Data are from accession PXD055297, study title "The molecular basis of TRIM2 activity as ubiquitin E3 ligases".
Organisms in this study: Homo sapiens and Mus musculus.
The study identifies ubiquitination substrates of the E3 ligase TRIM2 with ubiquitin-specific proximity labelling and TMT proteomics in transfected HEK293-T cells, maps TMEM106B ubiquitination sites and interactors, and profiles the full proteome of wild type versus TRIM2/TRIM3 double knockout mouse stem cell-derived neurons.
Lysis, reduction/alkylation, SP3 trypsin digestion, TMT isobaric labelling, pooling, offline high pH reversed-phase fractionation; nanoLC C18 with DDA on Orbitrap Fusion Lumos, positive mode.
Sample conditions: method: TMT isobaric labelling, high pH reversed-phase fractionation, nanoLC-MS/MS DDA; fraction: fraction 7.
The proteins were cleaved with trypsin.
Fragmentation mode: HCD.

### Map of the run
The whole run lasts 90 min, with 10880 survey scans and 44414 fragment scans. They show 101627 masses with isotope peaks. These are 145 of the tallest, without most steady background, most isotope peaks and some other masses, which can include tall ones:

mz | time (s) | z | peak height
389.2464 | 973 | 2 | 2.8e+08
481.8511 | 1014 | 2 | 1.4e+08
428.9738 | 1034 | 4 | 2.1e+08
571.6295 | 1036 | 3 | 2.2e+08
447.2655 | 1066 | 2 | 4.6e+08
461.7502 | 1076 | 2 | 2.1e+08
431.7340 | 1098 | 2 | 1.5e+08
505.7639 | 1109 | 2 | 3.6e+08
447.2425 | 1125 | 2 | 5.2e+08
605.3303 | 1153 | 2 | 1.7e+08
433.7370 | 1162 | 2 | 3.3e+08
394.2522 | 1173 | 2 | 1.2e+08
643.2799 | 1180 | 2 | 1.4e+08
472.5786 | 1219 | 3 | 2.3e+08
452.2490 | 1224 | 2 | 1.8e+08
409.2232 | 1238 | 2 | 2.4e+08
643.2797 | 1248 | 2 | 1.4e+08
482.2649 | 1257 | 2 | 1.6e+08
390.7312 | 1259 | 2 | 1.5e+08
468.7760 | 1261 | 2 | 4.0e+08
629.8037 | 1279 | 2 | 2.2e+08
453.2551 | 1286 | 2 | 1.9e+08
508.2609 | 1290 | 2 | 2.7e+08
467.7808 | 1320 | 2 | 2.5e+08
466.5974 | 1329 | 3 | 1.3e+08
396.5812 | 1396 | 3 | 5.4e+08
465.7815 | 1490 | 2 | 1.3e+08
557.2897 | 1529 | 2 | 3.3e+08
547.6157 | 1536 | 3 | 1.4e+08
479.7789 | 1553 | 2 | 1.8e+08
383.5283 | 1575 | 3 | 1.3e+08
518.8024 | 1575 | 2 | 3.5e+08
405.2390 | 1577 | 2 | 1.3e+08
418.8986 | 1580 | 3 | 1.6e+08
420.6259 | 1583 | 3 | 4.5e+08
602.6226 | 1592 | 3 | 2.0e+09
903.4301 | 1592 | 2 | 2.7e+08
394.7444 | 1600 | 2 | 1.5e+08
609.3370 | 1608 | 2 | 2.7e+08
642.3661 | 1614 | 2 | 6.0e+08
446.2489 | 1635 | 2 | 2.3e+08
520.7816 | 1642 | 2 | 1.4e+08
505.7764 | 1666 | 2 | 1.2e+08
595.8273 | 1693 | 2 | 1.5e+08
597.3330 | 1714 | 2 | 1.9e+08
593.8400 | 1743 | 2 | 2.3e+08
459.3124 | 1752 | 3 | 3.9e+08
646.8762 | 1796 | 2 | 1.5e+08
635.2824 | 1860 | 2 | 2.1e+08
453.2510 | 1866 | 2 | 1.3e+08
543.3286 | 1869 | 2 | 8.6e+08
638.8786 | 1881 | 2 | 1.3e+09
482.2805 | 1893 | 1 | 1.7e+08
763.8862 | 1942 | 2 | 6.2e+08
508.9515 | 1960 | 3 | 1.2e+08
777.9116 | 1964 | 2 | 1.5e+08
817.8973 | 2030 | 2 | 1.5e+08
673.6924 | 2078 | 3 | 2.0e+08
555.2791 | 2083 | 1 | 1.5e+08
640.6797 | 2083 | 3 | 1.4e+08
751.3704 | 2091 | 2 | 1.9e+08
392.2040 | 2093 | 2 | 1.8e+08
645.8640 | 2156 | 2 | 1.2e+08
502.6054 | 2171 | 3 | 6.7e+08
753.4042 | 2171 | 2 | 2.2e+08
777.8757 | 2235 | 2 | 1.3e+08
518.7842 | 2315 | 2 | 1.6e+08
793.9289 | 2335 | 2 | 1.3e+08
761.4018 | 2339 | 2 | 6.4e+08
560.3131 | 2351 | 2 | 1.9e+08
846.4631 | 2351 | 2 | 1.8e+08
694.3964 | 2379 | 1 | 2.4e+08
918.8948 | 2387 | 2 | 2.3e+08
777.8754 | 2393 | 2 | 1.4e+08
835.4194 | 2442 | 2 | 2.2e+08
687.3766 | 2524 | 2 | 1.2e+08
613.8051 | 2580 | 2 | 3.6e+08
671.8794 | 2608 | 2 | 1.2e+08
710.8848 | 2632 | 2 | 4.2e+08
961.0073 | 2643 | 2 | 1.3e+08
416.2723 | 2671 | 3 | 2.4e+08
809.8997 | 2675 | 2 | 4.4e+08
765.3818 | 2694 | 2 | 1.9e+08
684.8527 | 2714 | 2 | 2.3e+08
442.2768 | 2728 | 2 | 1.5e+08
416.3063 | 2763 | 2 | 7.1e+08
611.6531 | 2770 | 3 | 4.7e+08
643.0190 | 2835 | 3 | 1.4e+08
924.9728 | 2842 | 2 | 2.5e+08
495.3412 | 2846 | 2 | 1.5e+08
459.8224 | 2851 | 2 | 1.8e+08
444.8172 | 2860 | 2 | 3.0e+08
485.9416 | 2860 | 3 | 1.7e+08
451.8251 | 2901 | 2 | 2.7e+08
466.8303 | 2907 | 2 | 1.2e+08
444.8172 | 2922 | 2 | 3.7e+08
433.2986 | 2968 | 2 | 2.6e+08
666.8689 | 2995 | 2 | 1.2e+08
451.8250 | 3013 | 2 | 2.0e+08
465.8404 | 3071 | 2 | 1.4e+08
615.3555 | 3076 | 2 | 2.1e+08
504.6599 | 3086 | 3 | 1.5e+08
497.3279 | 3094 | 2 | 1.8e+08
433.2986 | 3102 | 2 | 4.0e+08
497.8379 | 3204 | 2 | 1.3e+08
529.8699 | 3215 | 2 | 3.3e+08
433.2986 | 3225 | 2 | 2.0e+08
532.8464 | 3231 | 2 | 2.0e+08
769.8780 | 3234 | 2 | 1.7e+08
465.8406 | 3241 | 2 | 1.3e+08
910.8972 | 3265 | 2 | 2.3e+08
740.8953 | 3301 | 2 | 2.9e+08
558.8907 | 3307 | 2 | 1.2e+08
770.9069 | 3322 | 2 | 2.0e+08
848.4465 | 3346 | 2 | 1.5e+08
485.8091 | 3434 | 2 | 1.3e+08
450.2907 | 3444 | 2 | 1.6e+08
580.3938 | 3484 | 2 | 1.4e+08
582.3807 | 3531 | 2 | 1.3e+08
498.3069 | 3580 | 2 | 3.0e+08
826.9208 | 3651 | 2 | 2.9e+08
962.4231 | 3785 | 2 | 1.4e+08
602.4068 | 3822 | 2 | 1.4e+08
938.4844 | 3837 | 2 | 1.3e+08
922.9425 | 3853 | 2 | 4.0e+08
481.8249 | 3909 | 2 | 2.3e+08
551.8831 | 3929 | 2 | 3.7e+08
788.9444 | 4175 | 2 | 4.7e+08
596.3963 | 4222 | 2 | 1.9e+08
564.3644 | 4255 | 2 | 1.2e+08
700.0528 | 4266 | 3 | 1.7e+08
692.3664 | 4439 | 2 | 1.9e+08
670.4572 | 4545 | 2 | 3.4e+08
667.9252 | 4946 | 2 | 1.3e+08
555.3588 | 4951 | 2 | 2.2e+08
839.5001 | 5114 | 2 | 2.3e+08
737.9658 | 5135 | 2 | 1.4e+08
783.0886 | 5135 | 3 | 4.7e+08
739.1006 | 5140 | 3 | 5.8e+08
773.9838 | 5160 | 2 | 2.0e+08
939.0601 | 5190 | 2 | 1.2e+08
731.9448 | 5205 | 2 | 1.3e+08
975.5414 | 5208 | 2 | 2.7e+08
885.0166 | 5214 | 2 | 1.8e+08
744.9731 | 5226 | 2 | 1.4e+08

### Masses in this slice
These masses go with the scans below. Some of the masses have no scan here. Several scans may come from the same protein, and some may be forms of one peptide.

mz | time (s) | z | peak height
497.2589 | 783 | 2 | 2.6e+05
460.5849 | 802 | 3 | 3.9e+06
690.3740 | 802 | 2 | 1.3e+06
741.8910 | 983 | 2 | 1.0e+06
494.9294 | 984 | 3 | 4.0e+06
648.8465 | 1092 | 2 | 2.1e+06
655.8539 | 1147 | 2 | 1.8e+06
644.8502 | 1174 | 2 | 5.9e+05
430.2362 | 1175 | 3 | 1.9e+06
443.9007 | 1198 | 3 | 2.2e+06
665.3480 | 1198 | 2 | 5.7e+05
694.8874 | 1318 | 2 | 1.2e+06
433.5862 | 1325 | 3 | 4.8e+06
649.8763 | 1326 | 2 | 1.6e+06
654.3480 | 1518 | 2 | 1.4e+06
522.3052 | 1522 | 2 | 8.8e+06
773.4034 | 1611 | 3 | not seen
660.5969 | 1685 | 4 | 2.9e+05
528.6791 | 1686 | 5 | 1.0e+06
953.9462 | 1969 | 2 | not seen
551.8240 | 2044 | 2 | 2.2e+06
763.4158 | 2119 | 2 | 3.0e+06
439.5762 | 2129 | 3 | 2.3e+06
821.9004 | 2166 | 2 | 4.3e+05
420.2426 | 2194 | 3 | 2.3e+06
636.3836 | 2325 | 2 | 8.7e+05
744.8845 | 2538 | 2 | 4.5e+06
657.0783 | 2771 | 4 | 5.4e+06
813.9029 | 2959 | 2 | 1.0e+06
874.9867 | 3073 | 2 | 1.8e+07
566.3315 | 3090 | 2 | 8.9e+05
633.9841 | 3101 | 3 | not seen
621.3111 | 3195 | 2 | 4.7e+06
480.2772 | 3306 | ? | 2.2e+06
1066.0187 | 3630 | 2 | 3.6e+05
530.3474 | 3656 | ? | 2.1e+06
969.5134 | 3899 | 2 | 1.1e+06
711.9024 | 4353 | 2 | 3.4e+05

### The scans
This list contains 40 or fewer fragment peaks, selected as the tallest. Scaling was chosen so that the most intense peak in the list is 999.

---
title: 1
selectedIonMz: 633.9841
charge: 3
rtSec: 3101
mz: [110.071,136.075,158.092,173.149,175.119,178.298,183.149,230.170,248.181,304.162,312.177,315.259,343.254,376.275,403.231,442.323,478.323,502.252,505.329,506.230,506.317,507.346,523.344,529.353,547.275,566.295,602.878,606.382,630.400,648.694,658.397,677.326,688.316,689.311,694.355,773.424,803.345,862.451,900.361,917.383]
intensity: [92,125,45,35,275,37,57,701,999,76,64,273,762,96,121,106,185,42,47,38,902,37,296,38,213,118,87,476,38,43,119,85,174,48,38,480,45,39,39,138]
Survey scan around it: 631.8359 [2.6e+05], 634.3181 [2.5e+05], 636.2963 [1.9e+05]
First choice: [TMT6plex]-LVSEDPINDGEW[Trp->Kynurenin]HR, 0.90
Protein: Basement membrane-specific heparan sulfate proteoglycan core protein (Hspg2, E9PZ16)
Peak assignments: 343.254 = b1; 230.170 = tag ion; 773.424 = b5; 175.119 = y1; 315.259 = a1; 688.316 = y5; 917.383 = y7; 658.397 = b4; 442.323 = b2; 110.071 = imm. H; 312.177 = y2; 803.345 = y6; 158.092 = y1-NH3; 502.252 = y3; 900.361 = y7-NH3; 529.353 = b3; 630.400 = a4

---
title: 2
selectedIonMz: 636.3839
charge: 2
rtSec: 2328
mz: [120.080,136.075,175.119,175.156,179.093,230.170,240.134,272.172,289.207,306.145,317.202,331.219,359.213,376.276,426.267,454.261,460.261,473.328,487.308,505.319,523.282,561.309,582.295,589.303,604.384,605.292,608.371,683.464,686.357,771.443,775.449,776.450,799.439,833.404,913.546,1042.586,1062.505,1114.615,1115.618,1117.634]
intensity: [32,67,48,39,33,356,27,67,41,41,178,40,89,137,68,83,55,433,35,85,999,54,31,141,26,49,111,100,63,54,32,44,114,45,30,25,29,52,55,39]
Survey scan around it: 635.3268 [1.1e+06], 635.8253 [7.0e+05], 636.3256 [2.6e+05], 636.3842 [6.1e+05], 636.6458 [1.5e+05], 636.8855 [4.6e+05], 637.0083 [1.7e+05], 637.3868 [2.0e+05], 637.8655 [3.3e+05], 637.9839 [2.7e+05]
First choice: [TMT6plex]-ETEPIPK[TMT6plex], 0.98
Protein: Triple functional domain protein (Trio, Q0KL02)
Peak assignments: 473.328 = y2; 230.170 = tag ion; 589.303 = b3; 376.276 = y1; 799.439 = b5; 683.464 = y4; 359.213 = b1; 686.357 = b4; 460.261 = b2; 561.309 = a3; 771.443 = a5; 331.219 = a1

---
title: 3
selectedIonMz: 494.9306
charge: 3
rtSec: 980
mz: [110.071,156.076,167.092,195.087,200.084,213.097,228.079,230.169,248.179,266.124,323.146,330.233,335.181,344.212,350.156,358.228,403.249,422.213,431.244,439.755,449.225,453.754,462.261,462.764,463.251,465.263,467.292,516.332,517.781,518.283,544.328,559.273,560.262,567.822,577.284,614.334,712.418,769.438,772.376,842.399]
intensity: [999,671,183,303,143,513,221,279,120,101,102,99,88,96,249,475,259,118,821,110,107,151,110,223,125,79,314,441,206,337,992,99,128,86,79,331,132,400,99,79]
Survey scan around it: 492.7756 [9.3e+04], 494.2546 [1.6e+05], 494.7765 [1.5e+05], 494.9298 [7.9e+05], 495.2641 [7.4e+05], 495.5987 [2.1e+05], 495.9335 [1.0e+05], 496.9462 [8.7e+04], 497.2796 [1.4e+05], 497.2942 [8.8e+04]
First choice: [TMT6plex]-GGSLPAGHQVHGH, 0.99
Protein: Basement membrane-specific heparan sulfate proteoglycan core protein (Hspg2, E9PZ16)
Peak assignments: 110.071 = imm. H; 544.328 = b4; 431.244 = b3; 156.076 = y1; 213.097 = y2; 516.332 = a4; 769.438 = b7; 195.087 = y2-H2O; 230.169 = tag ion; 403.249 = a3; 350.156 = y3; 517.781 = b9 2+; 453.754 = b8 2+; 712.418 = b6; 422.213 = int(GHQV); 449.225 = y4; 323.146 = int(GHQ); 266.124 = int(HQ); 344.212 = b2; 842.399 = y8; 577.284 = y5

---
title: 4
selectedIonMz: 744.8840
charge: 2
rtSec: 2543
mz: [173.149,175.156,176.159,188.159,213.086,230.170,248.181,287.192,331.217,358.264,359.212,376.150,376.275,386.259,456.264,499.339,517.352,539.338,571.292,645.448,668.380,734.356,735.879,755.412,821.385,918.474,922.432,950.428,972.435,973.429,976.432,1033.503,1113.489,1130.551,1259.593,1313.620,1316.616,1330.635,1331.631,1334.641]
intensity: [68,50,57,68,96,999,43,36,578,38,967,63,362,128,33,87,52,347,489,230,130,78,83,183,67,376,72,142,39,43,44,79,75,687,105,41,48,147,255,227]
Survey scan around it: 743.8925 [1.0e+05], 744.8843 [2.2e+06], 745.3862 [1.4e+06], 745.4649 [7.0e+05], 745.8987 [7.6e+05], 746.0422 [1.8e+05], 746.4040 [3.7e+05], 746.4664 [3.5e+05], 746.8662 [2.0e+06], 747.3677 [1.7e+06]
First choice: [TMT6plex]-EPDYSEYK[TMT6plex], 0.99
Protein: SURP and G-patch domain-containing protein 1 (Sugp1, Q8CH02)
Peak assignments: 230.170 = tag ion; 359.212 = b1; 1130.551 = y7; 331.217 = a1; 571.292 = b3; 918.474 = y5; 376.275 = y1; 539.338 = y2; 755.412 = y4; 950.428 = b6; 668.380 = y3; 213.086 = int(PD); 735.879 = precursor-H2O 2+; 1033.503 = y6; 734.356 = b4; 1113.489 = b7; 922.432 = a6; 821.385 = b5; 376.150 = int(PDY); 358.264 = y1-H2O; 456.264 = b2

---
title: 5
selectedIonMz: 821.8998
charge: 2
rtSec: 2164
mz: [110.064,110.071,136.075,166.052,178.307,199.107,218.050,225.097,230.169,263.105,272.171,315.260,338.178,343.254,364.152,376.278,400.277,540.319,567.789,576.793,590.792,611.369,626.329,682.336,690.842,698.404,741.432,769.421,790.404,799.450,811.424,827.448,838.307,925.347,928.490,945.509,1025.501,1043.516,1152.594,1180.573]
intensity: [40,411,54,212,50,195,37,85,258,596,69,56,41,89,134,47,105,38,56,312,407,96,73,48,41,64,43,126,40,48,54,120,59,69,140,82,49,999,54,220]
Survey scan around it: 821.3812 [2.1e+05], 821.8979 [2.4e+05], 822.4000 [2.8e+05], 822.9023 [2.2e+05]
First choice: [TMT6plex]-LGPNSETDHVTPM[Oxidation], 0.98
Protein: Triple functional domain protein (Trio, Q0KL02)
Peak assignments: 1043.516 = b8; 263.105 = y2; 110.071 = imm. H; 590.792 = b9 2+; 230.169 = tag ion; 1180.573 = b9; 166.052 = y1; 199.107 = y2-CH4SO; 928.490 = b7; 364.152 = y3; 827.448 = b6; 400.277 = b2; 611.369 = b4; 343.254 = b1; 698.404 = b5; 315.260 = a1; 1025.501 = b8-H2O; 799.450 = a6; 682.336 = b11-NH3 2+; 690.842 = b11 2+

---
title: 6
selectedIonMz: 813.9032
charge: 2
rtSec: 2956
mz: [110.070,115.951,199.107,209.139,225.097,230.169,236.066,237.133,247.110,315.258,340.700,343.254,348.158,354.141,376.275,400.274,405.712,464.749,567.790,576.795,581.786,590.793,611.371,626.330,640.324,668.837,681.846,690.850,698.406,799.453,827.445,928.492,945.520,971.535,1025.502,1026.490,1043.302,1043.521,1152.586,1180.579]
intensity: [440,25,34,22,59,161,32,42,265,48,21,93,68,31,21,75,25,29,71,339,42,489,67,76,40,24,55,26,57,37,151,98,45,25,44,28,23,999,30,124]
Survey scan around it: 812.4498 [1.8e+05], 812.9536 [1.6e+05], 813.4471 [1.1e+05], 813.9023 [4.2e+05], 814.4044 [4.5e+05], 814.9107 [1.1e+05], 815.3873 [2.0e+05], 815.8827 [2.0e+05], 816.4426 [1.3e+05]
Compared with scan 5, this peptide measures about 15.99 Da lighter. Shared peaks include that scan's b4, b5, b6, b7, b8, b9, b9 2+ and b11 2+. Moved by the same mass: that scan's y2 to 247.110, y3 to 348.158.
First choice: [TMT6plex]-LGPNSETDHVTPM, 0.99
Protein: Triple functional domain protein (Trio, Q0KL02)
Peak assignments: 1043.521 = b8; 590.793 = b9 2+; 110.070 = imm. H; 247.110 = y2; 230.169 = tag ion; 827.445 = b6; 1180.579 = b9; 928.492 = b7; 343.254 = b1; 400.274 = b2; 348.158 = y3; 611.371 = b4; 698.406 = b5; 681.846 = b11-H2O 2+; 315.258 = a1; 1025.502 = b8-H2O; 237.133 = int(HV); 581.786 = b9-H2O 2+; 640.324 = b10 2+; 799.453 = a6; 199.107 = int(TP); 354.141 = int(TDH); 1152.586 = a9; 1026.490 = b8-NH3; 690.850 = b11 2+; 209.139 = int(HV-CO)

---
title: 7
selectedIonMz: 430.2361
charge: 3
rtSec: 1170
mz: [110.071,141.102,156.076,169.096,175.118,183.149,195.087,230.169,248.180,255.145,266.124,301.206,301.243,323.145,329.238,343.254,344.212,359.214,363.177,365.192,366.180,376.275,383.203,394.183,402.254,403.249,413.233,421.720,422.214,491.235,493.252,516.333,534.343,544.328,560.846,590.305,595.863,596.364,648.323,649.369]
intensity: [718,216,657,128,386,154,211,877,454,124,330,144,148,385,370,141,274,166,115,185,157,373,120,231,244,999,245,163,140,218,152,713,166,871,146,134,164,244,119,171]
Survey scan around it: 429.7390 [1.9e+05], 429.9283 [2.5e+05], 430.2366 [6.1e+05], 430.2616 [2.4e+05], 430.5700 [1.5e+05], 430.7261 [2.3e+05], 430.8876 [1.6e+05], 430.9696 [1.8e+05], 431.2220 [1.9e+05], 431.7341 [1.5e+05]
Against scan 3, the neutral mass is about 194.08 Da lighter. Shared peaks include scan 3's b2, b4 and y1. Shifted by that mass: scan 3's y4 to 255.145 (y2 here), y5 to 383.203 (y3 here), y8 to 648.323 (y6 here).
First choice: [TMT6plex]-GGSLPAGHQVH, 0.99
Protein: Basement membrane-specific heparan sulfate proteoglycan core protein (Hspg2, E9PZ16)
Peak assignments: 403.249 = a3; 230.169 = tag ion; 544.328 = b4; 110.071 = imm. H; 516.333 = a4; 156.076 = y1; 323.145 = int(GHQ); 266.124 = int(AGH); 344.212 = b2; 413.233 = b3-H2O; 394.183 = int(AGHQ); 491.235 = int(PAGHQ); 365.192 = y3-H2O; 366.180 = y3-NH3; 422.214 = int(GHQV); 590.305 = int(PAGHQV); 255.145 = y2; 383.203 = y3; 648.323 = y6; 363.177 = int(PAGH)

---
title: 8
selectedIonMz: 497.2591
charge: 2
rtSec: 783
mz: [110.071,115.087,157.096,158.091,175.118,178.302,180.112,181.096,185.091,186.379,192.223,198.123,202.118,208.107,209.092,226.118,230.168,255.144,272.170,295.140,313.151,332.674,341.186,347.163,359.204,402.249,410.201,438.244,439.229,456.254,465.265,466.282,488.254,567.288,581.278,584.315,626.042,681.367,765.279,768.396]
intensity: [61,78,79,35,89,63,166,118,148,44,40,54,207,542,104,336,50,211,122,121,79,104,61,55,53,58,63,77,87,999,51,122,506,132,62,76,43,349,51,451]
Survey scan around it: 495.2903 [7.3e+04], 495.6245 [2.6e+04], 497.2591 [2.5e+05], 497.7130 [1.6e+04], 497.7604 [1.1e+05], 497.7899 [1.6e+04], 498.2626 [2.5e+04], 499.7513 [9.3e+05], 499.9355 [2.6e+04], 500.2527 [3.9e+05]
First choice: QPSPQPSPR, 0.99
Protein: Serine/arginine repetitive matrix protein 2 (Srrm2, Q8BTI8)
Peak assignments: 456.254 = y4; 208.107 = b2-H2O; 488.254 = precursor-H2O 2+; 768.396 = y7; 681.367 = y6; 226.118 = b2; 255.144 = y2-NH3; 185.091 = int(PS); 567.288 = y5-NH3; 272.170 = y2; 295.140 = b3-H2O; 332.674 = y6-NH3 2+; 209.092 = b2-NH3; 175.118 = y1; 439.229 = y4-NH3; 157.096 = int(PS-CO); 313.151 = b3; 438.244 = y4-H2O; 584.315 = y5; 410.201 = b4; 341.186 = y6 2+; 198.123 = a2; 359.204 = y3; 158.091 = y1-NH3

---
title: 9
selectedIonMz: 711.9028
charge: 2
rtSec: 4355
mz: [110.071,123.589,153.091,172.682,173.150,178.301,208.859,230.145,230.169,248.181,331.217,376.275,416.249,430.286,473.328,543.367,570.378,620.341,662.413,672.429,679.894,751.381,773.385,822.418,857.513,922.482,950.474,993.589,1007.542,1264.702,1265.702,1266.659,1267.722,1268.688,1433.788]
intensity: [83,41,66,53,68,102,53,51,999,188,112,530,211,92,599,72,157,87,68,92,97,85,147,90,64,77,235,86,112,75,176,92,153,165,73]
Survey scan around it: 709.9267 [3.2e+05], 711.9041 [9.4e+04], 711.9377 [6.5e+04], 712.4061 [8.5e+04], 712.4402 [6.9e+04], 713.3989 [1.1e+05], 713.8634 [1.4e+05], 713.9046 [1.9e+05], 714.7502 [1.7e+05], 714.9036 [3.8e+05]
First choice: [TMT6plex]-WFGMAQPK[TMT6plex], 0.99
Protein: SURP and G-patch domain-containing protein 1 (Sugp1, Q8CH02)
Peak assignments: 230.169 = tag ion; 473.328 = y2; 376.275 = y1; 950.474 = b6; 416.249 = b1; 1007.542 = y7; 672.429 = y4; 822.418 = b5; 620.341 = b3; 751.381 = b4; 922.482 = a6

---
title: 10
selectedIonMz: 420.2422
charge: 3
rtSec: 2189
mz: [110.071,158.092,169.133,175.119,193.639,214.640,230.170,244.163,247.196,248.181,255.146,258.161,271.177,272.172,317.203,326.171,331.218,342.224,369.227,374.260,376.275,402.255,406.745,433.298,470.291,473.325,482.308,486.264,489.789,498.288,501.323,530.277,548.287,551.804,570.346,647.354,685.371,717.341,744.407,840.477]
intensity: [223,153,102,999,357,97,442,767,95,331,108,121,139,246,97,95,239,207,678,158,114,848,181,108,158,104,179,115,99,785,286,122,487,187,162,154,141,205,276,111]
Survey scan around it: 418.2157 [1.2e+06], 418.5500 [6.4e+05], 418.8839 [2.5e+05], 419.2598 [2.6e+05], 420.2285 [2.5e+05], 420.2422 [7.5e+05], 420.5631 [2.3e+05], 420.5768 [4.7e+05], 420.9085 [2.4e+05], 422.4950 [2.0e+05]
First choice: [TMT6plex]-REPVEMLR, 0.99
Protein: Thioredoxin domain-containing protein 16 (Txndc16, Q7TN22)
Peak assignments: 175.119 = y1; 498.288 = b2-NH3; 548.287 = y4; 230.170 = tag ion; 193.639 = b1 2+; 744.407 = y6; 647.354 = y5; 158.092 = y1-NH3; 271.177 = y2-NH3; 530.277 = y4-H2O; 258.161 = b2 2+; 486.264 = b6 2+; 840.477 = b5; 326.171 = int(EPV)

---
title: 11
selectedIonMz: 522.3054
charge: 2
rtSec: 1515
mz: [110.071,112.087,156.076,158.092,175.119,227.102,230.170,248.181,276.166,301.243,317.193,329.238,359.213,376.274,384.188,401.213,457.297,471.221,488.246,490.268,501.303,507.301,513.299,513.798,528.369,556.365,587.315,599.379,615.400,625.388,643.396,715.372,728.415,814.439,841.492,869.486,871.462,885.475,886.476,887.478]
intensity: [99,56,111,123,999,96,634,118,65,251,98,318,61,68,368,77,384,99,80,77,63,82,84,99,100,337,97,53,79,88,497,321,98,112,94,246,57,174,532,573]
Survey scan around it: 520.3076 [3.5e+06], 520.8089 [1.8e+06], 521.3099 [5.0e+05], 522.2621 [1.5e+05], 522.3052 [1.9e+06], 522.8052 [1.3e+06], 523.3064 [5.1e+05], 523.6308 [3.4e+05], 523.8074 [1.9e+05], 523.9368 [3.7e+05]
First choice: [TMT6plex]-VQVSPER, 0.99
Protein: Basement membrane-specific heparan sulfate proteoglycan core protein (Hspg2, E9PZ16)
Peak assignments: 175.119 = y1; 230.170 = tag ion; 643.396 = b4; 457.297 = b2; 384.188 = y3-NH3; 556.365 = b3; 715.372 = y6; 329.238 = b1; 301.243 = a1; 869.486 = b6; 158.092 = y1-NH3; 528.369 = a3; 471.221 = y4-NH3; 513.798 = precursor-H2O 2+ isotope; 587.315 = y5; 227.102 = int(PE); 841.492 = a6; 625.388 = b4-H2O; 513.299 = precursor-H2O 2+; 488.246 = y4; 615.400 = a4; 401.213 = y3; 112.087 = imm. R-NH3

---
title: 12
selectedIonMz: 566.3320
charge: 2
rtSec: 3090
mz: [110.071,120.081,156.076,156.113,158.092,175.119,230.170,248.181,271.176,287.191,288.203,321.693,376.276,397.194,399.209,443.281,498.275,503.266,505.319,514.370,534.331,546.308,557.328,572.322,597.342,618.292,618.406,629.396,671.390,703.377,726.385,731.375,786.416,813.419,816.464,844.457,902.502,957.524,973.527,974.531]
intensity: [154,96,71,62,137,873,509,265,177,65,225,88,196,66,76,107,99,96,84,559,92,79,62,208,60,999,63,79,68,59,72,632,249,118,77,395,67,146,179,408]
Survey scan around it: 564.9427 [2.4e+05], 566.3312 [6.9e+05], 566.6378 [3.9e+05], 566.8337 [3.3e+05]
First choice: [TMT6plex]-GSEDLLLR, 0.98
Protein: CMP-N-acetylneuraminate-beta-galactosamide-alpha-2,3-sialyltransferase 4 (St3gal4, Q91Y74)
Peak assignments: 618.292 = b4; 175.119 = y1; 731.375 = b5; 514.370 = y4; 230.170 = tag ion; 844.457 = b6; 288.203 = y2; 271.176 = y2-NH3; 158.092 = y1-NH3; 503.266 = b3; 629.396 = y5; 816.464 = a6; 287.191 = b1; 557.328 = precursor-H2O 2+; 703.377 = a5
Looks chimeric with: [TMT6plex]-VNEVDVSEVVHSR, charge 3, m/z 566.64; its peaks: 399.209 = y3; 443.281 = b2; 498.275 = y4; 572.322 = b3; 597.342 = y5; 671.390 = b4; 726.385 = y6; 786.416 = b5; 813.419 = y7

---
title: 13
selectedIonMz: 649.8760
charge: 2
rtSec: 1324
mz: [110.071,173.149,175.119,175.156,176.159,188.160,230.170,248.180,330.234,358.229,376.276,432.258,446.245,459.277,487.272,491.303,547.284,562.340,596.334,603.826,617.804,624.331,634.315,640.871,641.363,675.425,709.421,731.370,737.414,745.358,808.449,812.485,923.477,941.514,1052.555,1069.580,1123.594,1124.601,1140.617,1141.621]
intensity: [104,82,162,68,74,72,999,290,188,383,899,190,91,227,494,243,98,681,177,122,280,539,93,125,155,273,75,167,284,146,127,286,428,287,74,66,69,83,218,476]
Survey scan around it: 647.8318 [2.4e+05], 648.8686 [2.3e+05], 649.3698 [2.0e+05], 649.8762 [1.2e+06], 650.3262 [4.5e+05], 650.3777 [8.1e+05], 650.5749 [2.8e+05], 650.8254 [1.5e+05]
First choice: [TMT6plex]-QEHIADK[TMT6plex], 0.99
Protein: BCL11 transcription factor A (Bcl11a, Q9QYE3)
Peak assignments: 230.170 = tag ion; 376.276 = y1; 562.340 = y3; 624.331 = b3; 487.272 = b2; 923.477 = b6; 358.229 = b1; 812.485 = y5; 737.414 = b4; 675.425 = y4; 491.303 = y2; 459.277 = a2; 330.234 = a1; 596.334 = a3; 641.363 = precursor-NH3 2+; 808.449 = b5; 640.871 = precursor-H2O 2+; 110.071 = imm. H; 709.421 = a4

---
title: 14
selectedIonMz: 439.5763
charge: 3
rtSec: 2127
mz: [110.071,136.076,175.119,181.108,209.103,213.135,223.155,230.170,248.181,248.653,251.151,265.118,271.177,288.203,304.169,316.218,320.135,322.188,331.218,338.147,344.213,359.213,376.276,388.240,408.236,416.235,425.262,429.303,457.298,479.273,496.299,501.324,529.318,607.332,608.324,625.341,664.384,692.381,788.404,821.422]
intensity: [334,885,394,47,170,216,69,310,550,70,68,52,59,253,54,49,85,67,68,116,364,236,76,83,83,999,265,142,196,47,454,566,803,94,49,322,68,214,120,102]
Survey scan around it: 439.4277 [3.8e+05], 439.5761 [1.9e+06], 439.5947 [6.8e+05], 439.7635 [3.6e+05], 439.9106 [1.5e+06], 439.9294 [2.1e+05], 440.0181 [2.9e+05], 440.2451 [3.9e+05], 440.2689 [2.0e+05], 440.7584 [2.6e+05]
First choice: [TMT6plex]-EGIYEAHIR, 0.99
Protein: H(+)/Cl(-) exchange transporter 3 (CLCN3, P51790, Homo sapiens)
Peak assignments: 416.235 = b2; 136.076 = imm. Y; 529.318 = b3; 501.324 = a3; 496.299 = y4; 175.119 = y1; 110.071 = imm. H; 625.341 = y5; 230.170 = tag ion; 425.262 = y3; 288.203 = y2; 359.213 = b1; 213.135 = y3 2+; 692.381 = b4; 209.103 = int(AH); 788.404 = y6; 338.147 = int(EAH); 821.422 = b5; 607.332 = y5-H2O; 320.135 = int(EAH-H2O); 388.240 = a2; 408.236 = y3-NH3; 248.653 = y4 2+; 223.155 = int(HI-CO); 331.218 = a1; 251.151 = int(HI); 664.384 = a4; 322.188 = int(AHI); 271.177 = y2-NH3; 304.169 = y5-H2O 2+; 181.108 = int(AH-CO); 479.273 = y4-NH3

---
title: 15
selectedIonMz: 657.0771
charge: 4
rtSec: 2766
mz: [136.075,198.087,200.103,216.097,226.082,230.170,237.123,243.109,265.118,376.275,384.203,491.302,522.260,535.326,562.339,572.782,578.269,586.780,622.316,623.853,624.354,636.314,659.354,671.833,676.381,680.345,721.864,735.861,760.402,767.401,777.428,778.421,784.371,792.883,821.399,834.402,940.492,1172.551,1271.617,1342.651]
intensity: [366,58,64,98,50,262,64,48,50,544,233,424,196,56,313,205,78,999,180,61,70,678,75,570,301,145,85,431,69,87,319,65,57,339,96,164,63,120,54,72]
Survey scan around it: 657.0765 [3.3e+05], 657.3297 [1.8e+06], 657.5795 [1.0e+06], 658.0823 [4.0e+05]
First choice: [TMT6plex]-RHEDFEEVAQNTYTNADK[TMT6plex], 0.99
Protein: Triple functional domain protein (Trio, Q0KL02)
Peak assignments: 586.780 = b7 2+; 636.314 = b8 2+; 671.833 = b9 2+; 376.275 = y1; 735.861 = b10 2+; 491.302 = y2; 136.075 = imm. Y; 792.883 = b11 2+; 777.428 = y5; 562.339 = y3; 676.381 = y4; 230.170 = tag ion; 384.203 = b4 2+; 522.260 = b6 2+; 834.402 = b12-H2O 2+; 1172.551 = b7; 216.097 = int(NT); 767.401 = b4; 578.269 = b7-NH3 2+; 659.354 = y4-NH3; 1342.651 = b9; 760.402 = y5-NH3; 237.123 = int(TY-CO); 200.103 = int(AQ); 940.492 = y6; 198.087 = int(NT-H2O); 784.371 = b11-NH3 2+; 1271.617 = b8; 265.118 = int(TY); 243.109 = int(QN)

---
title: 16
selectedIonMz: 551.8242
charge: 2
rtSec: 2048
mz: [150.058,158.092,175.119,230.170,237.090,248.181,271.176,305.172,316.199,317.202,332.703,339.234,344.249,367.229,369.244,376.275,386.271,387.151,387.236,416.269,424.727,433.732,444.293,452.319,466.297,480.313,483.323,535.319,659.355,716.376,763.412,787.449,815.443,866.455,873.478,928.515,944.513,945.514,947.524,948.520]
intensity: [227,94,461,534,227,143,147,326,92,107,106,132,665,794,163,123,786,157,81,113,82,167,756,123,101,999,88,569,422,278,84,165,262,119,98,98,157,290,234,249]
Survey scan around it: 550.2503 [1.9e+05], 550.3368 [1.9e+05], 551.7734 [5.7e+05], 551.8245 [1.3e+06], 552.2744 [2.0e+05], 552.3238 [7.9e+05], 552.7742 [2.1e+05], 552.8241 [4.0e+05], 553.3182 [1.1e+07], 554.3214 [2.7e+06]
First choice: [TMT6plex]-SVQDGVLR, 0.99
Protein: Basement membrane-specific heparan sulfate proteoglycan core protein (Hspg2, E9PZ16)
Peak assignments: 444.293 = y4; 230.170 = tag ion; 175.119 = y1; 659.355 = b4; 716.376 = b5; 815.443 = b6; 787.449 = a6; 271.176 = y2-NH3; 416.269 = b2; 317.202 = b1; 158.092 = y1-NH3

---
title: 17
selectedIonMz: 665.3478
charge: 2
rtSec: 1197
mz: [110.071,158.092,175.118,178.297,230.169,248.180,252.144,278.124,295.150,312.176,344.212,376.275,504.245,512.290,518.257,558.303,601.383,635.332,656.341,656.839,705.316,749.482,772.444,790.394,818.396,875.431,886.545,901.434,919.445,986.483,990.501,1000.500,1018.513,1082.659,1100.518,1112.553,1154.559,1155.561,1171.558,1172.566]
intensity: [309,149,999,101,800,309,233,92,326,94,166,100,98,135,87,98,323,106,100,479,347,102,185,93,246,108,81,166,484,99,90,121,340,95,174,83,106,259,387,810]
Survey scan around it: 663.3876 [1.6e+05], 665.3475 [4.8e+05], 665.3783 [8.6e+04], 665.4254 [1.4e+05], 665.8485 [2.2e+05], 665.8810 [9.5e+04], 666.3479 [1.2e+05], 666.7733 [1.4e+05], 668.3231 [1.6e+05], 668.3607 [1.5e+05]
First choice: [TMT6plex]-NC[Carbamidomethyl]SNLTVHR, 0.99
Protein: BCL11 transcription factor A (Bcl11a, Q9QYE3) (or a close relative)
Peak assignments: 175.118 = y1; 230.169 = tag ion; 919.445 = b6; 656.839 = precursor-NH3 2+; 705.316 = b4; 1018.513 = b7; 295.150 = y2-NH3; 110.071 = imm. H; 1155.561 = b8; 818.396 = b5; 344.212 = b1; 901.434 = b6-H2O; 158.092 = y1-NH3; 512.290 = y4; 1000.500 = b7-H2O; 656.341 = precursor-H2O 2+; 986.483 = y8; 504.245 = b2; 312.176 = y2

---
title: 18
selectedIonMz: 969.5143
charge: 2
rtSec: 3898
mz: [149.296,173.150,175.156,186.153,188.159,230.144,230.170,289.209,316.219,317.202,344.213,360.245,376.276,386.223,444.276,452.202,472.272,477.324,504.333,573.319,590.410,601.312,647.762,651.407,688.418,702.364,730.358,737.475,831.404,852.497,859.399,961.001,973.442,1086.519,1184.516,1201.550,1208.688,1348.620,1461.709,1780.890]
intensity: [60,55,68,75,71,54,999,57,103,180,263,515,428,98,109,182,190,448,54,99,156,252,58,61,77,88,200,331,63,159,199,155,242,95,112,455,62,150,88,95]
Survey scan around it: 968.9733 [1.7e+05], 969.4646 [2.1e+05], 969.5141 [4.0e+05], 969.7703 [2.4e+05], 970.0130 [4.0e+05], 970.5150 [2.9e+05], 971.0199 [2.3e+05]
First choice: [TMT6plex]-NQEEENLDFITK[TMT6plex], 0.99
Protein: Zinc-regulated GTPase metalloprotein activator 1 (Zng1, Q8VEH6)
Peak assignments: 230.170 = tag ion; 1201.550 = b8; 477.324 = y2; 376.276 = y1; 737.475 = y4; 344.213 = b1; 601.312 = b3; 973.442 = b6; 730.358 = b4; 859.399 = b5; 472.272 = b2; 852.497 = y5; 590.410 = y3; 961.001 = precursor-NH3 2+; 1348.620 = b9; 1184.516 = b8-NH3; 444.276 = a2; 316.219 = a1; 573.319 = a3; 1086.519 = b7; 702.364 = a4; 1461.709 = b10; 831.404 = a5

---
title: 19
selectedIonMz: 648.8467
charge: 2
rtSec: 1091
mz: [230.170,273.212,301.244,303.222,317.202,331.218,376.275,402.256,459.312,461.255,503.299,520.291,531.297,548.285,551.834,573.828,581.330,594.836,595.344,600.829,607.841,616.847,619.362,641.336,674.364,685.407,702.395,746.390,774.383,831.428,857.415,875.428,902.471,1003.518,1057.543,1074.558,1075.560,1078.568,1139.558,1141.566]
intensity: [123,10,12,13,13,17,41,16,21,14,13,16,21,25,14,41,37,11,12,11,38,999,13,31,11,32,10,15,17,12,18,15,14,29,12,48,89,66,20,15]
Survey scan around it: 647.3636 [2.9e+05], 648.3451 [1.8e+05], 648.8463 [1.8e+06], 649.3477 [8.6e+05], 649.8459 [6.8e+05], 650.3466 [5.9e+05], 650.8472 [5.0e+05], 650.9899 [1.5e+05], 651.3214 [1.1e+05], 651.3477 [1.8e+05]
First choice: [TMT6plex]-SGSSPEM[Oxidation]K[TMT6plex], 0.80
Protein: Serine/arginine repetitive matrix protein 2 (Srrm2, Q8BTI8), if the peptide is right
Peak assignments: 616.847 = precursor-CH4SO 2+; 230.170 = tag ion; 376.275 = y1; 685.407 = y4-CH4SO; 548.285 = b4; 459.312 = y2-CH4SO; 857.415 = b7-CH4SO; 774.383 = b6; 520.291 = a4; 746.390 = a6; 461.255 = b3; 317.202 = b1

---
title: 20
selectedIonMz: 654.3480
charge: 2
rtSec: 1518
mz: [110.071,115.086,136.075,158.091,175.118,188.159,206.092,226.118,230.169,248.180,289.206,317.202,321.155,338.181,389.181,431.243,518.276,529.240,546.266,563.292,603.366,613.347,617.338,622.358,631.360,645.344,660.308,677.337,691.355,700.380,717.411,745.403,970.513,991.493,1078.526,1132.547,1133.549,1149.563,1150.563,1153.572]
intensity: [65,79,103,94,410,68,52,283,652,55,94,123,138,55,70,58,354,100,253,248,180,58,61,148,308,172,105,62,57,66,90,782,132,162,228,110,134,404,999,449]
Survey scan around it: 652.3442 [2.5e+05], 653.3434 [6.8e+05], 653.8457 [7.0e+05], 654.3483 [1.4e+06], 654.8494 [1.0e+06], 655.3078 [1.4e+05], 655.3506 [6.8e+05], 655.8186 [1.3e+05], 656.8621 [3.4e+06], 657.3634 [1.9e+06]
First choice: [TMT6plex]-SGGSINPQYR, 0.99
Protein: Thioredoxin domain-containing protein 16 (Txndc16, Q7TN22)
Peak assignments: 745.403 = b6; 230.169 = tag ion; 175.118 = y1; 518.276 = b4; 631.360 = b5; 226.118 = int(PQ); 546.266 = y4-NH3; 563.292 = y4; 603.366 = a5; 645.344 = precursor-H2O 2+; 991.493 = y9; 321.155 = y2-NH3; 970.513 = b8; 317.202 = b1; 660.308 = y5-NH3; 136.075 = imm. Y; 158.091 = y1-NH3; 289.206 = a1; 717.411 = a6; 389.181 = int(PQY); 677.337 = y5; 431.243 = b3; 613.347 = b5-H2O; 338.181 = y2

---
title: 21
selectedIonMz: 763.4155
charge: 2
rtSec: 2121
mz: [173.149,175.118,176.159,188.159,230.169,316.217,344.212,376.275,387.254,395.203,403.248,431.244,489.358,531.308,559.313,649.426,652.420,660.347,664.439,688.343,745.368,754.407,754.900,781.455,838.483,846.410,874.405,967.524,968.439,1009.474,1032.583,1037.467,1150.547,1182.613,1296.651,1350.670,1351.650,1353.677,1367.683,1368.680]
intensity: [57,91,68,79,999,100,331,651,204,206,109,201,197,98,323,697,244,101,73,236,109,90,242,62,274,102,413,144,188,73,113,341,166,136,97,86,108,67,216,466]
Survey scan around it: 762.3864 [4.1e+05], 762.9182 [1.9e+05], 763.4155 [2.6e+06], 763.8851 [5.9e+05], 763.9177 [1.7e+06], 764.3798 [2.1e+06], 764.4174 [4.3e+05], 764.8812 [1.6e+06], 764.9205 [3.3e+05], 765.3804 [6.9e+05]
First choice: [TMT6plex]-NSQEGEYIK[TMT6plex], 0.99
Protein: Echinoderm microtubule-associated protein-like 4 (Eml4, Q3UMY5)
Peak assignments: 230.169 = tag ion; 376.275 = y1; 874.405 = b6; 1037.467 = b7; 344.212 = b1; 838.483 = y5; 652.420 = y3; 754.900 = precursor-NH3 2+; 688.343 = b4; 431.244 = b2; 489.358 = y2; 1150.547 = b8; 967.524 = y6; 1182.613 = y8; 745.368 = b5; 403.248 = a2; 846.410 = a6; 660.347 = a4; 316.217 = a1; 531.308 = a3; 754.407 = precursor-H2O 2+; 1009.474 = a7; 781.455 = y4

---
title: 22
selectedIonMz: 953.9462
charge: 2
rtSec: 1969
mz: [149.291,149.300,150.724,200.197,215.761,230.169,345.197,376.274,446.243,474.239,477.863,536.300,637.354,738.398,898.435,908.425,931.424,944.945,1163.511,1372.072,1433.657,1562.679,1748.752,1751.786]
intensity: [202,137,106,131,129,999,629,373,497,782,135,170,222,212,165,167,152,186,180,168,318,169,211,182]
First choice: [TMT6plex]-DEPSSYTC[Carbamidomethyl]TTC[Carbamidomethyl]K[TMT6plex], 0.99
Protein: BCL11 transcription factor A (Bcl11a, Q9QYE3)
Peak assignments: 230.169 = tag ion; 474.239 = b2; 345.197 = b1; 446.243 = a2; 376.274 = y1; 1433.657 = y10; 637.354 = y3; 738.398 = y4; 944.945 = precursor-H2O 2+; 536.300 = y2; 1562.679 = y11; 908.425 = b6; 898.435 = y5

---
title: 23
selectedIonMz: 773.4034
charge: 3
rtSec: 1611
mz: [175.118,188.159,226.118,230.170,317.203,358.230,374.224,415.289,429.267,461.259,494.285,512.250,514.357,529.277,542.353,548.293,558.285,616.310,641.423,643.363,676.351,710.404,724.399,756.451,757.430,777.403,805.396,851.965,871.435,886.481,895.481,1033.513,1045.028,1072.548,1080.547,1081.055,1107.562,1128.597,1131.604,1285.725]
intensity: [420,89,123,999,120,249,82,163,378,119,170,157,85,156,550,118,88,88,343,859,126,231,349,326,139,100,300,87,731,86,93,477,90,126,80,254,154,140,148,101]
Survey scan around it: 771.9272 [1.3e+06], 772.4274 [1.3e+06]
First choice: [TMT6plex]-SGSSQELDGK[TMT6plex]PSASPQER, 0.99
Protein: Serine/arginine repetitive matrix protein 2 (Srrm2, Q8BTI8)
Peak assignments: 230.170 = tag ion; 643.363 = y10 2+; 871.435 = y8; 542.353 = int(K[TMT6plex]PS); 1033.513 = b8; 175.118 = y1; 724.399 = b10 2+; 805.396 = b6; 415.289 = int(GK[TMT6plex]); 512.250 = y4-NH3; 529.277 = y4; 757.430 = y12 2+; 1072.548 = b17 2+; 676.351 = b5; 226.118 = int(PQ); 317.203 = b1; 461.259 = b3; 548.293 = b4; 1285.725 = y10; 777.403 = a6; 895.481 = b14 2+; 616.310 = y5; 851.965 = b13 2+; 886.481 = b14-H2O 2+; 374.224 = b2

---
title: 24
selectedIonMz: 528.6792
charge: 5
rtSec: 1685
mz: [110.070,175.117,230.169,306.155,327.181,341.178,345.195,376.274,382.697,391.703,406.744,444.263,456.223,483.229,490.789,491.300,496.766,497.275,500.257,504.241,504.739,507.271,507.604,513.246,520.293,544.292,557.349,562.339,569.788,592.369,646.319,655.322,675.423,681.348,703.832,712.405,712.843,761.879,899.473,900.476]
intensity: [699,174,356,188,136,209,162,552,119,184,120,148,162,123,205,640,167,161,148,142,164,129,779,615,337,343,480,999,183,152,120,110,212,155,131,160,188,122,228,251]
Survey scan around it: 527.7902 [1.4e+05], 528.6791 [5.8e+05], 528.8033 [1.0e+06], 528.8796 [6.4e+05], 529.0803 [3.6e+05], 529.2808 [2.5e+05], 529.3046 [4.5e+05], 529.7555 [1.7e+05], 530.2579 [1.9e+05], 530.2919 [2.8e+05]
First choice: [TMT6plex]-QGEHTENINGNVHPAHIADK[TMT6plex], 0.99
Protein: Zinc finger protein 62 (Zfp62, Q8C827)
Peak assignments: 562.339 = y3; 110.070 = imm. H; 491.300 = y2; 513.246 = b7 2+; 376.274 = y1; 230.169 = tag ion; 544.292 = b3; 675.423 = y4; 341.178 = b4 2+; 490.789 = y7 2+; 306.155 = int(HPA); 391.703 = b5 2+; 569.788 = b8 2+; 504.739 = b7-H2O 2+ isotope; 456.223 = b6 2+; 681.348 = b4; 504.241 = b7-H2O 2+; 703.832 = b11-NH3 2+; 761.879 = b12 2+; 646.319 = b10-H2O 2+; 406.744 = y5 2+; 382.697 = b5-H2O 2+; 655.322 = b10 2+

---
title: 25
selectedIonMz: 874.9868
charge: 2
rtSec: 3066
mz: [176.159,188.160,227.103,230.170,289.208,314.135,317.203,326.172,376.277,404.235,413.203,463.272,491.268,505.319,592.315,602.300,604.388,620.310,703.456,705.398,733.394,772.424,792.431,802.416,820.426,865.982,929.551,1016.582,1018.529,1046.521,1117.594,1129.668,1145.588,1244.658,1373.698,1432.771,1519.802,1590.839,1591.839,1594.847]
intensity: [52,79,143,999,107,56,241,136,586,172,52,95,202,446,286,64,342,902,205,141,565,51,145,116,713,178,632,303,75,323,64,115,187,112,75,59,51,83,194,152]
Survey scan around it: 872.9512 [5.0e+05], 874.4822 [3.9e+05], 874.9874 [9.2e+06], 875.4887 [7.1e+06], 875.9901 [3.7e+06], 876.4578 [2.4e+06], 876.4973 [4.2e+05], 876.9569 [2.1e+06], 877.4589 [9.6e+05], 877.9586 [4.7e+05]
First choice: [TMT6plex]-SSSELSPEVVEK[TMT6plex], 0.99
Protein: Serine/arginine repetitive matrix protein 2 (Srrm2, Q8BTI8)
Peak assignments: 230.170 = tag ion; 620.310 = b4; 820.426 = b6; 929.551 = y6; 376.277 = y1; 733.394 = b5; 505.319 = y2; 604.388 = y3; 1046.521 = b8; 1016.582 = y7; 592.315 = a4; 317.203 = b1; 703.456 = y4; 491.268 = b3; 1145.588 = b9; 865.982 = precursor-H2O 2+; 404.235 = b2; 792.431 = a6; 227.103 = int(PE); 705.398 = a5; 326.172 = int(PEV); 802.416 = b6-H2O; 1129.668 = y8; 1244.658 = b10; 289.208 = a1; 463.272 = a3; 1018.529 = a8; 1373.698 = b11; 602.300 = b4-H2O; 1117.594 = a9; 1432.771 = y11; 314.135 = int(SPE); 413.203 = int(SPEV)

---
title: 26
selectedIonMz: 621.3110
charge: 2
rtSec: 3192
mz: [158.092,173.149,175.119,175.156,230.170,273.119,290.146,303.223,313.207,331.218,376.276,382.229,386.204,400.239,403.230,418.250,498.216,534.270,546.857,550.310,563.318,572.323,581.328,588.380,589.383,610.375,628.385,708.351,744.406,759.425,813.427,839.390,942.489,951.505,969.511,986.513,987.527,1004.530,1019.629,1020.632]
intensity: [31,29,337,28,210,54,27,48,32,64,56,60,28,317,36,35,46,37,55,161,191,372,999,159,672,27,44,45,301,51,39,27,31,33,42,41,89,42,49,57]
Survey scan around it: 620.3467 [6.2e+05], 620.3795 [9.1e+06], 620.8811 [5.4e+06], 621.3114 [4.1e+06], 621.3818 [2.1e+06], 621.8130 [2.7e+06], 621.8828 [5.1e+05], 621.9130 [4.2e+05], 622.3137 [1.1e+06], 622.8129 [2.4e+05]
First choice: [TMT6plex]-TS[Phospho]PLMLDR, 0.99
Protein: Serine/arginine repetitive matrix protein 2 (Srrm2, Q8BTI8)
Peak assignments: 572.323 = precursor-H3PO4 2+; 175.119 = y1; 400.239 = b2-H3PO4; 744.406 = y6; 230.170 = tag ion; 331.218 = b1; 273.119 = y2-NH3; 303.223 = a1; 498.216 = b2; 708.351 = b4; 813.427 = y7-H3PO4; 534.270 = y4; 403.230 = y3; 158.092 = y1-NH3; 386.204 = y3-NH3; 839.390 = b5; 610.375 = b4-H3PO4; 290.146 = y2

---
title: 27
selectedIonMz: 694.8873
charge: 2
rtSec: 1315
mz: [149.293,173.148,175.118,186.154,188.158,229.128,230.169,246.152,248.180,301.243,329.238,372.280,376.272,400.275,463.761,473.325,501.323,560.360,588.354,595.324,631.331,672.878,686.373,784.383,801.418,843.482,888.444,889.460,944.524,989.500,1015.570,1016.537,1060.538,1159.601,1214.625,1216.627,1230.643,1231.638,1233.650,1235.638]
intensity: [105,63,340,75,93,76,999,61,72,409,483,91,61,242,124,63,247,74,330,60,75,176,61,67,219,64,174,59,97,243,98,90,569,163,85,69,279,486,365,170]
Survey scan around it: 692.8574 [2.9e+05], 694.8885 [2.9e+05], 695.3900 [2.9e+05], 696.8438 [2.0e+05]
First choice: [TMT6plex]-VATSPTGTAQAR, 0.99
Protein: Basement membrane-specific heparan sulfate proteoglycan core protein (Hspg2, E9PZ16)
Peak assignments: 230.169 = tag ion; 1060.538 = y11; 329.238 = b1; 301.243 = a1; 175.118 = y1; 588.354 = b4; 501.323 = b3; 989.500 = y10; 400.275 = b2; 801.418 = y8; 888.444 = y9; 1015.570 = b9; 944.524 = b8; 372.280 = a2; 229.128 = y2-NH3; 560.360 = a4; 843.482 = b7; 473.325 = a3; 686.373 = precursor-NH3 2+; 246.152 = y2

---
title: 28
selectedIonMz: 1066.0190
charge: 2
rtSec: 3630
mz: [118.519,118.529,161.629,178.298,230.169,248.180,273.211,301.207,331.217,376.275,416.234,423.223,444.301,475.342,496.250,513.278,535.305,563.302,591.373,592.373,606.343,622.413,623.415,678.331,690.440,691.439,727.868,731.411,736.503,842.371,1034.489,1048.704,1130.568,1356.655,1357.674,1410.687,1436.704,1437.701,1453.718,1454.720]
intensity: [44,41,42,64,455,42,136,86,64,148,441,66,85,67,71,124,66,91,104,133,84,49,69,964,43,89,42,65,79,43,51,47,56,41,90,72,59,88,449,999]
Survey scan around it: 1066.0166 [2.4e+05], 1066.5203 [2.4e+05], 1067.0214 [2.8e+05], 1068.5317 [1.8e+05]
First choice: [TMT6plex]-ADFDPPEVAC[Carbamidomethyl]TSVPSGPR, 0.90
Protein: Ephrin type-B receptor 1 (Ephb1, Q8CBF3)
Peak assignments: 678.331 = b4; 230.169 = tag ion; 1453.718 = y14; 416.234 = b2; 273.211 = a1; 513.278 = y5; 563.302 = b3; 301.207 = b1; 496.250 = y5-NH3; 535.305 = a3; 423.223 = int(PPEV); 1130.568 = y11; 1356.655 = y13

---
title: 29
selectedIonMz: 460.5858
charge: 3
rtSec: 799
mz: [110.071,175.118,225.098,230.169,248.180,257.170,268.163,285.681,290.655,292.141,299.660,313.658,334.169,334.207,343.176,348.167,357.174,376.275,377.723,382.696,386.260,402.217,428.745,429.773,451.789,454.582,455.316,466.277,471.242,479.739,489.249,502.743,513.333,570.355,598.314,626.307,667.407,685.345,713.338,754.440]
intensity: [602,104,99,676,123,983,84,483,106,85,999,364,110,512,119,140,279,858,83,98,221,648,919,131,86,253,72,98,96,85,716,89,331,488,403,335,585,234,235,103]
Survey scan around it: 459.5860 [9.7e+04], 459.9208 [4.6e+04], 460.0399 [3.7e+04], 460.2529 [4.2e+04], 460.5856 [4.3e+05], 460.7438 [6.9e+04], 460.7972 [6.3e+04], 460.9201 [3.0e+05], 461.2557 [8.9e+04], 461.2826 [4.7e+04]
First choice: [TMT6plex]-GDSHSPGHK[TMT6plex], 0.99
Protein: Serine/arginine repetitive matrix protein 2 (Srrm2, Q8BTI8)
Peak assignments: 257.170 = y2 2+; 376.275 = y1; 489.249 = b3; 230.169 = tag ion; 402.217 = b2; 110.071 = imm. H; 667.407 = y4; 334.207 = y4 2+; 570.355 = y3; 285.681 = y3 2+; 598.314 = a4; 313.658 = b4 2+; 626.307 = b4; 513.333 = y2; 357.174 = b5 2+; 454.582 = precursor-H2O 3+; 713.338 = b5; 685.345 = a5; 348.167 = b5-H2O 2+; 754.440 = y5; 225.098 = int(SH); 471.242 = b3-H2O; 502.743 = b8 2+; 292.141 = int(PGH); 377.723 = y5 2+

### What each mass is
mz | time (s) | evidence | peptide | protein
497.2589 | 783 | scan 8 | QPSPQPSPR | Srrm2
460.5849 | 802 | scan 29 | [TMT6plex]-GDSHSPGHK[TMT6plex] | Srrm2
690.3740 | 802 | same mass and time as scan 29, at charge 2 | [TMT6plex]-GDSHSPGHK[TMT6plex] | Srrm2
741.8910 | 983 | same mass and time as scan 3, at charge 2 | [TMT6plex]-GGSLPAGHQVHGH | Hspg2
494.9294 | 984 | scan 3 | [TMT6plex]-GGSLPAGHQVHGH | Hspg2
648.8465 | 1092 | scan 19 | [TMT6plex]-SGSSPEM[Oxidation]K[TMT6plex] (uncertain) | Srrm2, if the peptide is right
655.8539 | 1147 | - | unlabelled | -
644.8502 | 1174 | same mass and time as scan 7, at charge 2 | [TMT6plex]-GGSLPAGHQVH | Hspg2
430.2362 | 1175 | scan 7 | [TMT6plex]-GGSLPAGHQVH | Hspg2
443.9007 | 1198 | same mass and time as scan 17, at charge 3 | [TMT6plex]-NC[Carbamidomethyl]SNLTVHR | Bcl11a (or a close relative)
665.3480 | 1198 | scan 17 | [TMT6plex]-NC[Carbamidomethyl]SNLTVHR | Bcl11a (or a close relative)
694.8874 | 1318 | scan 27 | [TMT6plex]-VATSPTGTAQAR | Hspg2
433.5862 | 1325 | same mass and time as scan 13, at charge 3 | [TMT6plex]-QEHIADK[TMT6plex] | Bcl11a
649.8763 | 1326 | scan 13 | [TMT6plex]-QEHIADK[TMT6plex] | Bcl11a
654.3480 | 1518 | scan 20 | [TMT6plex]-SGGSINPQYR | Txndc16
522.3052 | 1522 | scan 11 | [TMT6plex]-VQVSPER | Hspg2
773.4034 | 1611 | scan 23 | [TMT6plex]-SGSSQELDGK[TMT6plex]PSASPQER | Srrm2
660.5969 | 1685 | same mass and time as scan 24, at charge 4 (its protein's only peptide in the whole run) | [TMT6plex]-QGEHTENINGNVHPAHIADK[TMT6plex] | Zfp62 (rests on one peptide)
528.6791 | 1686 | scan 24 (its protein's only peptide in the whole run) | [TMT6plex]-QGEHTENINGNVHPAHIADK[TMT6plex] | Zfp62 (rests on one peptide)
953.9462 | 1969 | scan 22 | [TMT6plex]-DEPSSYTC[Carbamidomethyl]TTC[Carbamidomethyl]K[TMT6plex] | Bcl11a
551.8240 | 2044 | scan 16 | [TMT6plex]-SVQDGVLR | Hspg2
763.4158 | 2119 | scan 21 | [TMT6plex]-NSQEGEYIK[TMT6plex] | Eml4
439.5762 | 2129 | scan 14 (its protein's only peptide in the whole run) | [TMT6plex]-EGIYEAHIR | CLCN3 (rests on one peptide)
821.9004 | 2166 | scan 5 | [TMT6plex]-LGPNSETDHVTPM[Oxidation] | Trio
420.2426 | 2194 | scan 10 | [TMT6plex]-REPVEMLR | Txndc16
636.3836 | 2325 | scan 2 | [TMT6plex]-ETEPIPK[TMT6plex] | Trio
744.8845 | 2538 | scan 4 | [TMT6plex]-EPDYSEYK[TMT6plex] | Sugp1
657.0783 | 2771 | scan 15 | [TMT6plex]-RHEDFEEVAQNTYTNADK[TMT6plex] | Trio
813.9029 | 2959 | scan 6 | [TMT6plex]-LGPNSETDHVTPM | Trio
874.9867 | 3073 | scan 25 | [TMT6plex]-SSSELSPEVVEK[TMT6plex] | Srrm2
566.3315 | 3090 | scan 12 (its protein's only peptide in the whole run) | [TMT6plex]-GSEDLLLR | St3gal4 (rests on one peptide)
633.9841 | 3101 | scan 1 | [TMT6plex]-LVSEDPINDGEW[Trp->Kynurenin]HR | Hspg2
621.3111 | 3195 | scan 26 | [TMT6plex]-TS[Phospho]PLMLDR | Srrm2
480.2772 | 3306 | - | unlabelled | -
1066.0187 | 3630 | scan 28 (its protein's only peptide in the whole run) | [TMT6plex]-ADFDPPEVAC[Carbamidomethyl]TSVPSGPR | Ephb1 (rests on one peptide)
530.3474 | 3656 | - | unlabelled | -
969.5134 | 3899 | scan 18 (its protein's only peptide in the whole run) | [TMT6plex]-NQEEENLDFITK[TMT6plex] | Zng1 (rests on one peptide)
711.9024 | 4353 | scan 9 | [TMT6plex]-WFGMAQPK[TMT6plex] | Sugp1

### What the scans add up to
- Scans 1, 3, 7, 11, 16 and 27: 6 peptides of Basement membrane-specific heparan sulfate proteoglycan core protein (Hspg2, E9PZ16). These scans cover residues 1957-1963, 2025-2036, 2861-2873, 3441-3448 and 4274-4287 of its 4383 residues.
- Scans 2, 5, 6 and 15: 3 peptides of Triple functional domain protein (Trio, Q0KL02). These scans cover residues 609-626, 1047-1059 and 2408-2414 of its 3102 residues.
- Scans 4 and 9: 2 peptides of SURP and G-patch domain-containing protein 1 (Sugp1, Q8CH02). These scans cover residues 17-24 and 547-554 of its 643 residues.
- Scans 8, 23, 25, 26 and 29: 5 peptides of Serine/arginine repetitive matrix protein 2 (Srrm2, Q8BTI8). These scans cover residues 1338-1349, 1495-1512, 2350-2357, 2654-2662 and 2677-2685 of its 2703 residues. Scan 19 may belong here too.
- Scans 10 and 20: 2 peptides of Thioredoxin domain-containing protein 16 (Txndc16, Q7TN22). These scans cover residues 638-647 and 790-797 of its 820 residues.
- Scans 13, 17 and 22: 3 peptides of BCL11 transcription factor A (Bcl11a, Q9QYE3). These scans cover residues 124-130, 165-176 and 753-761 of its 835 residues. 1 of the peptides could also come from a close relative.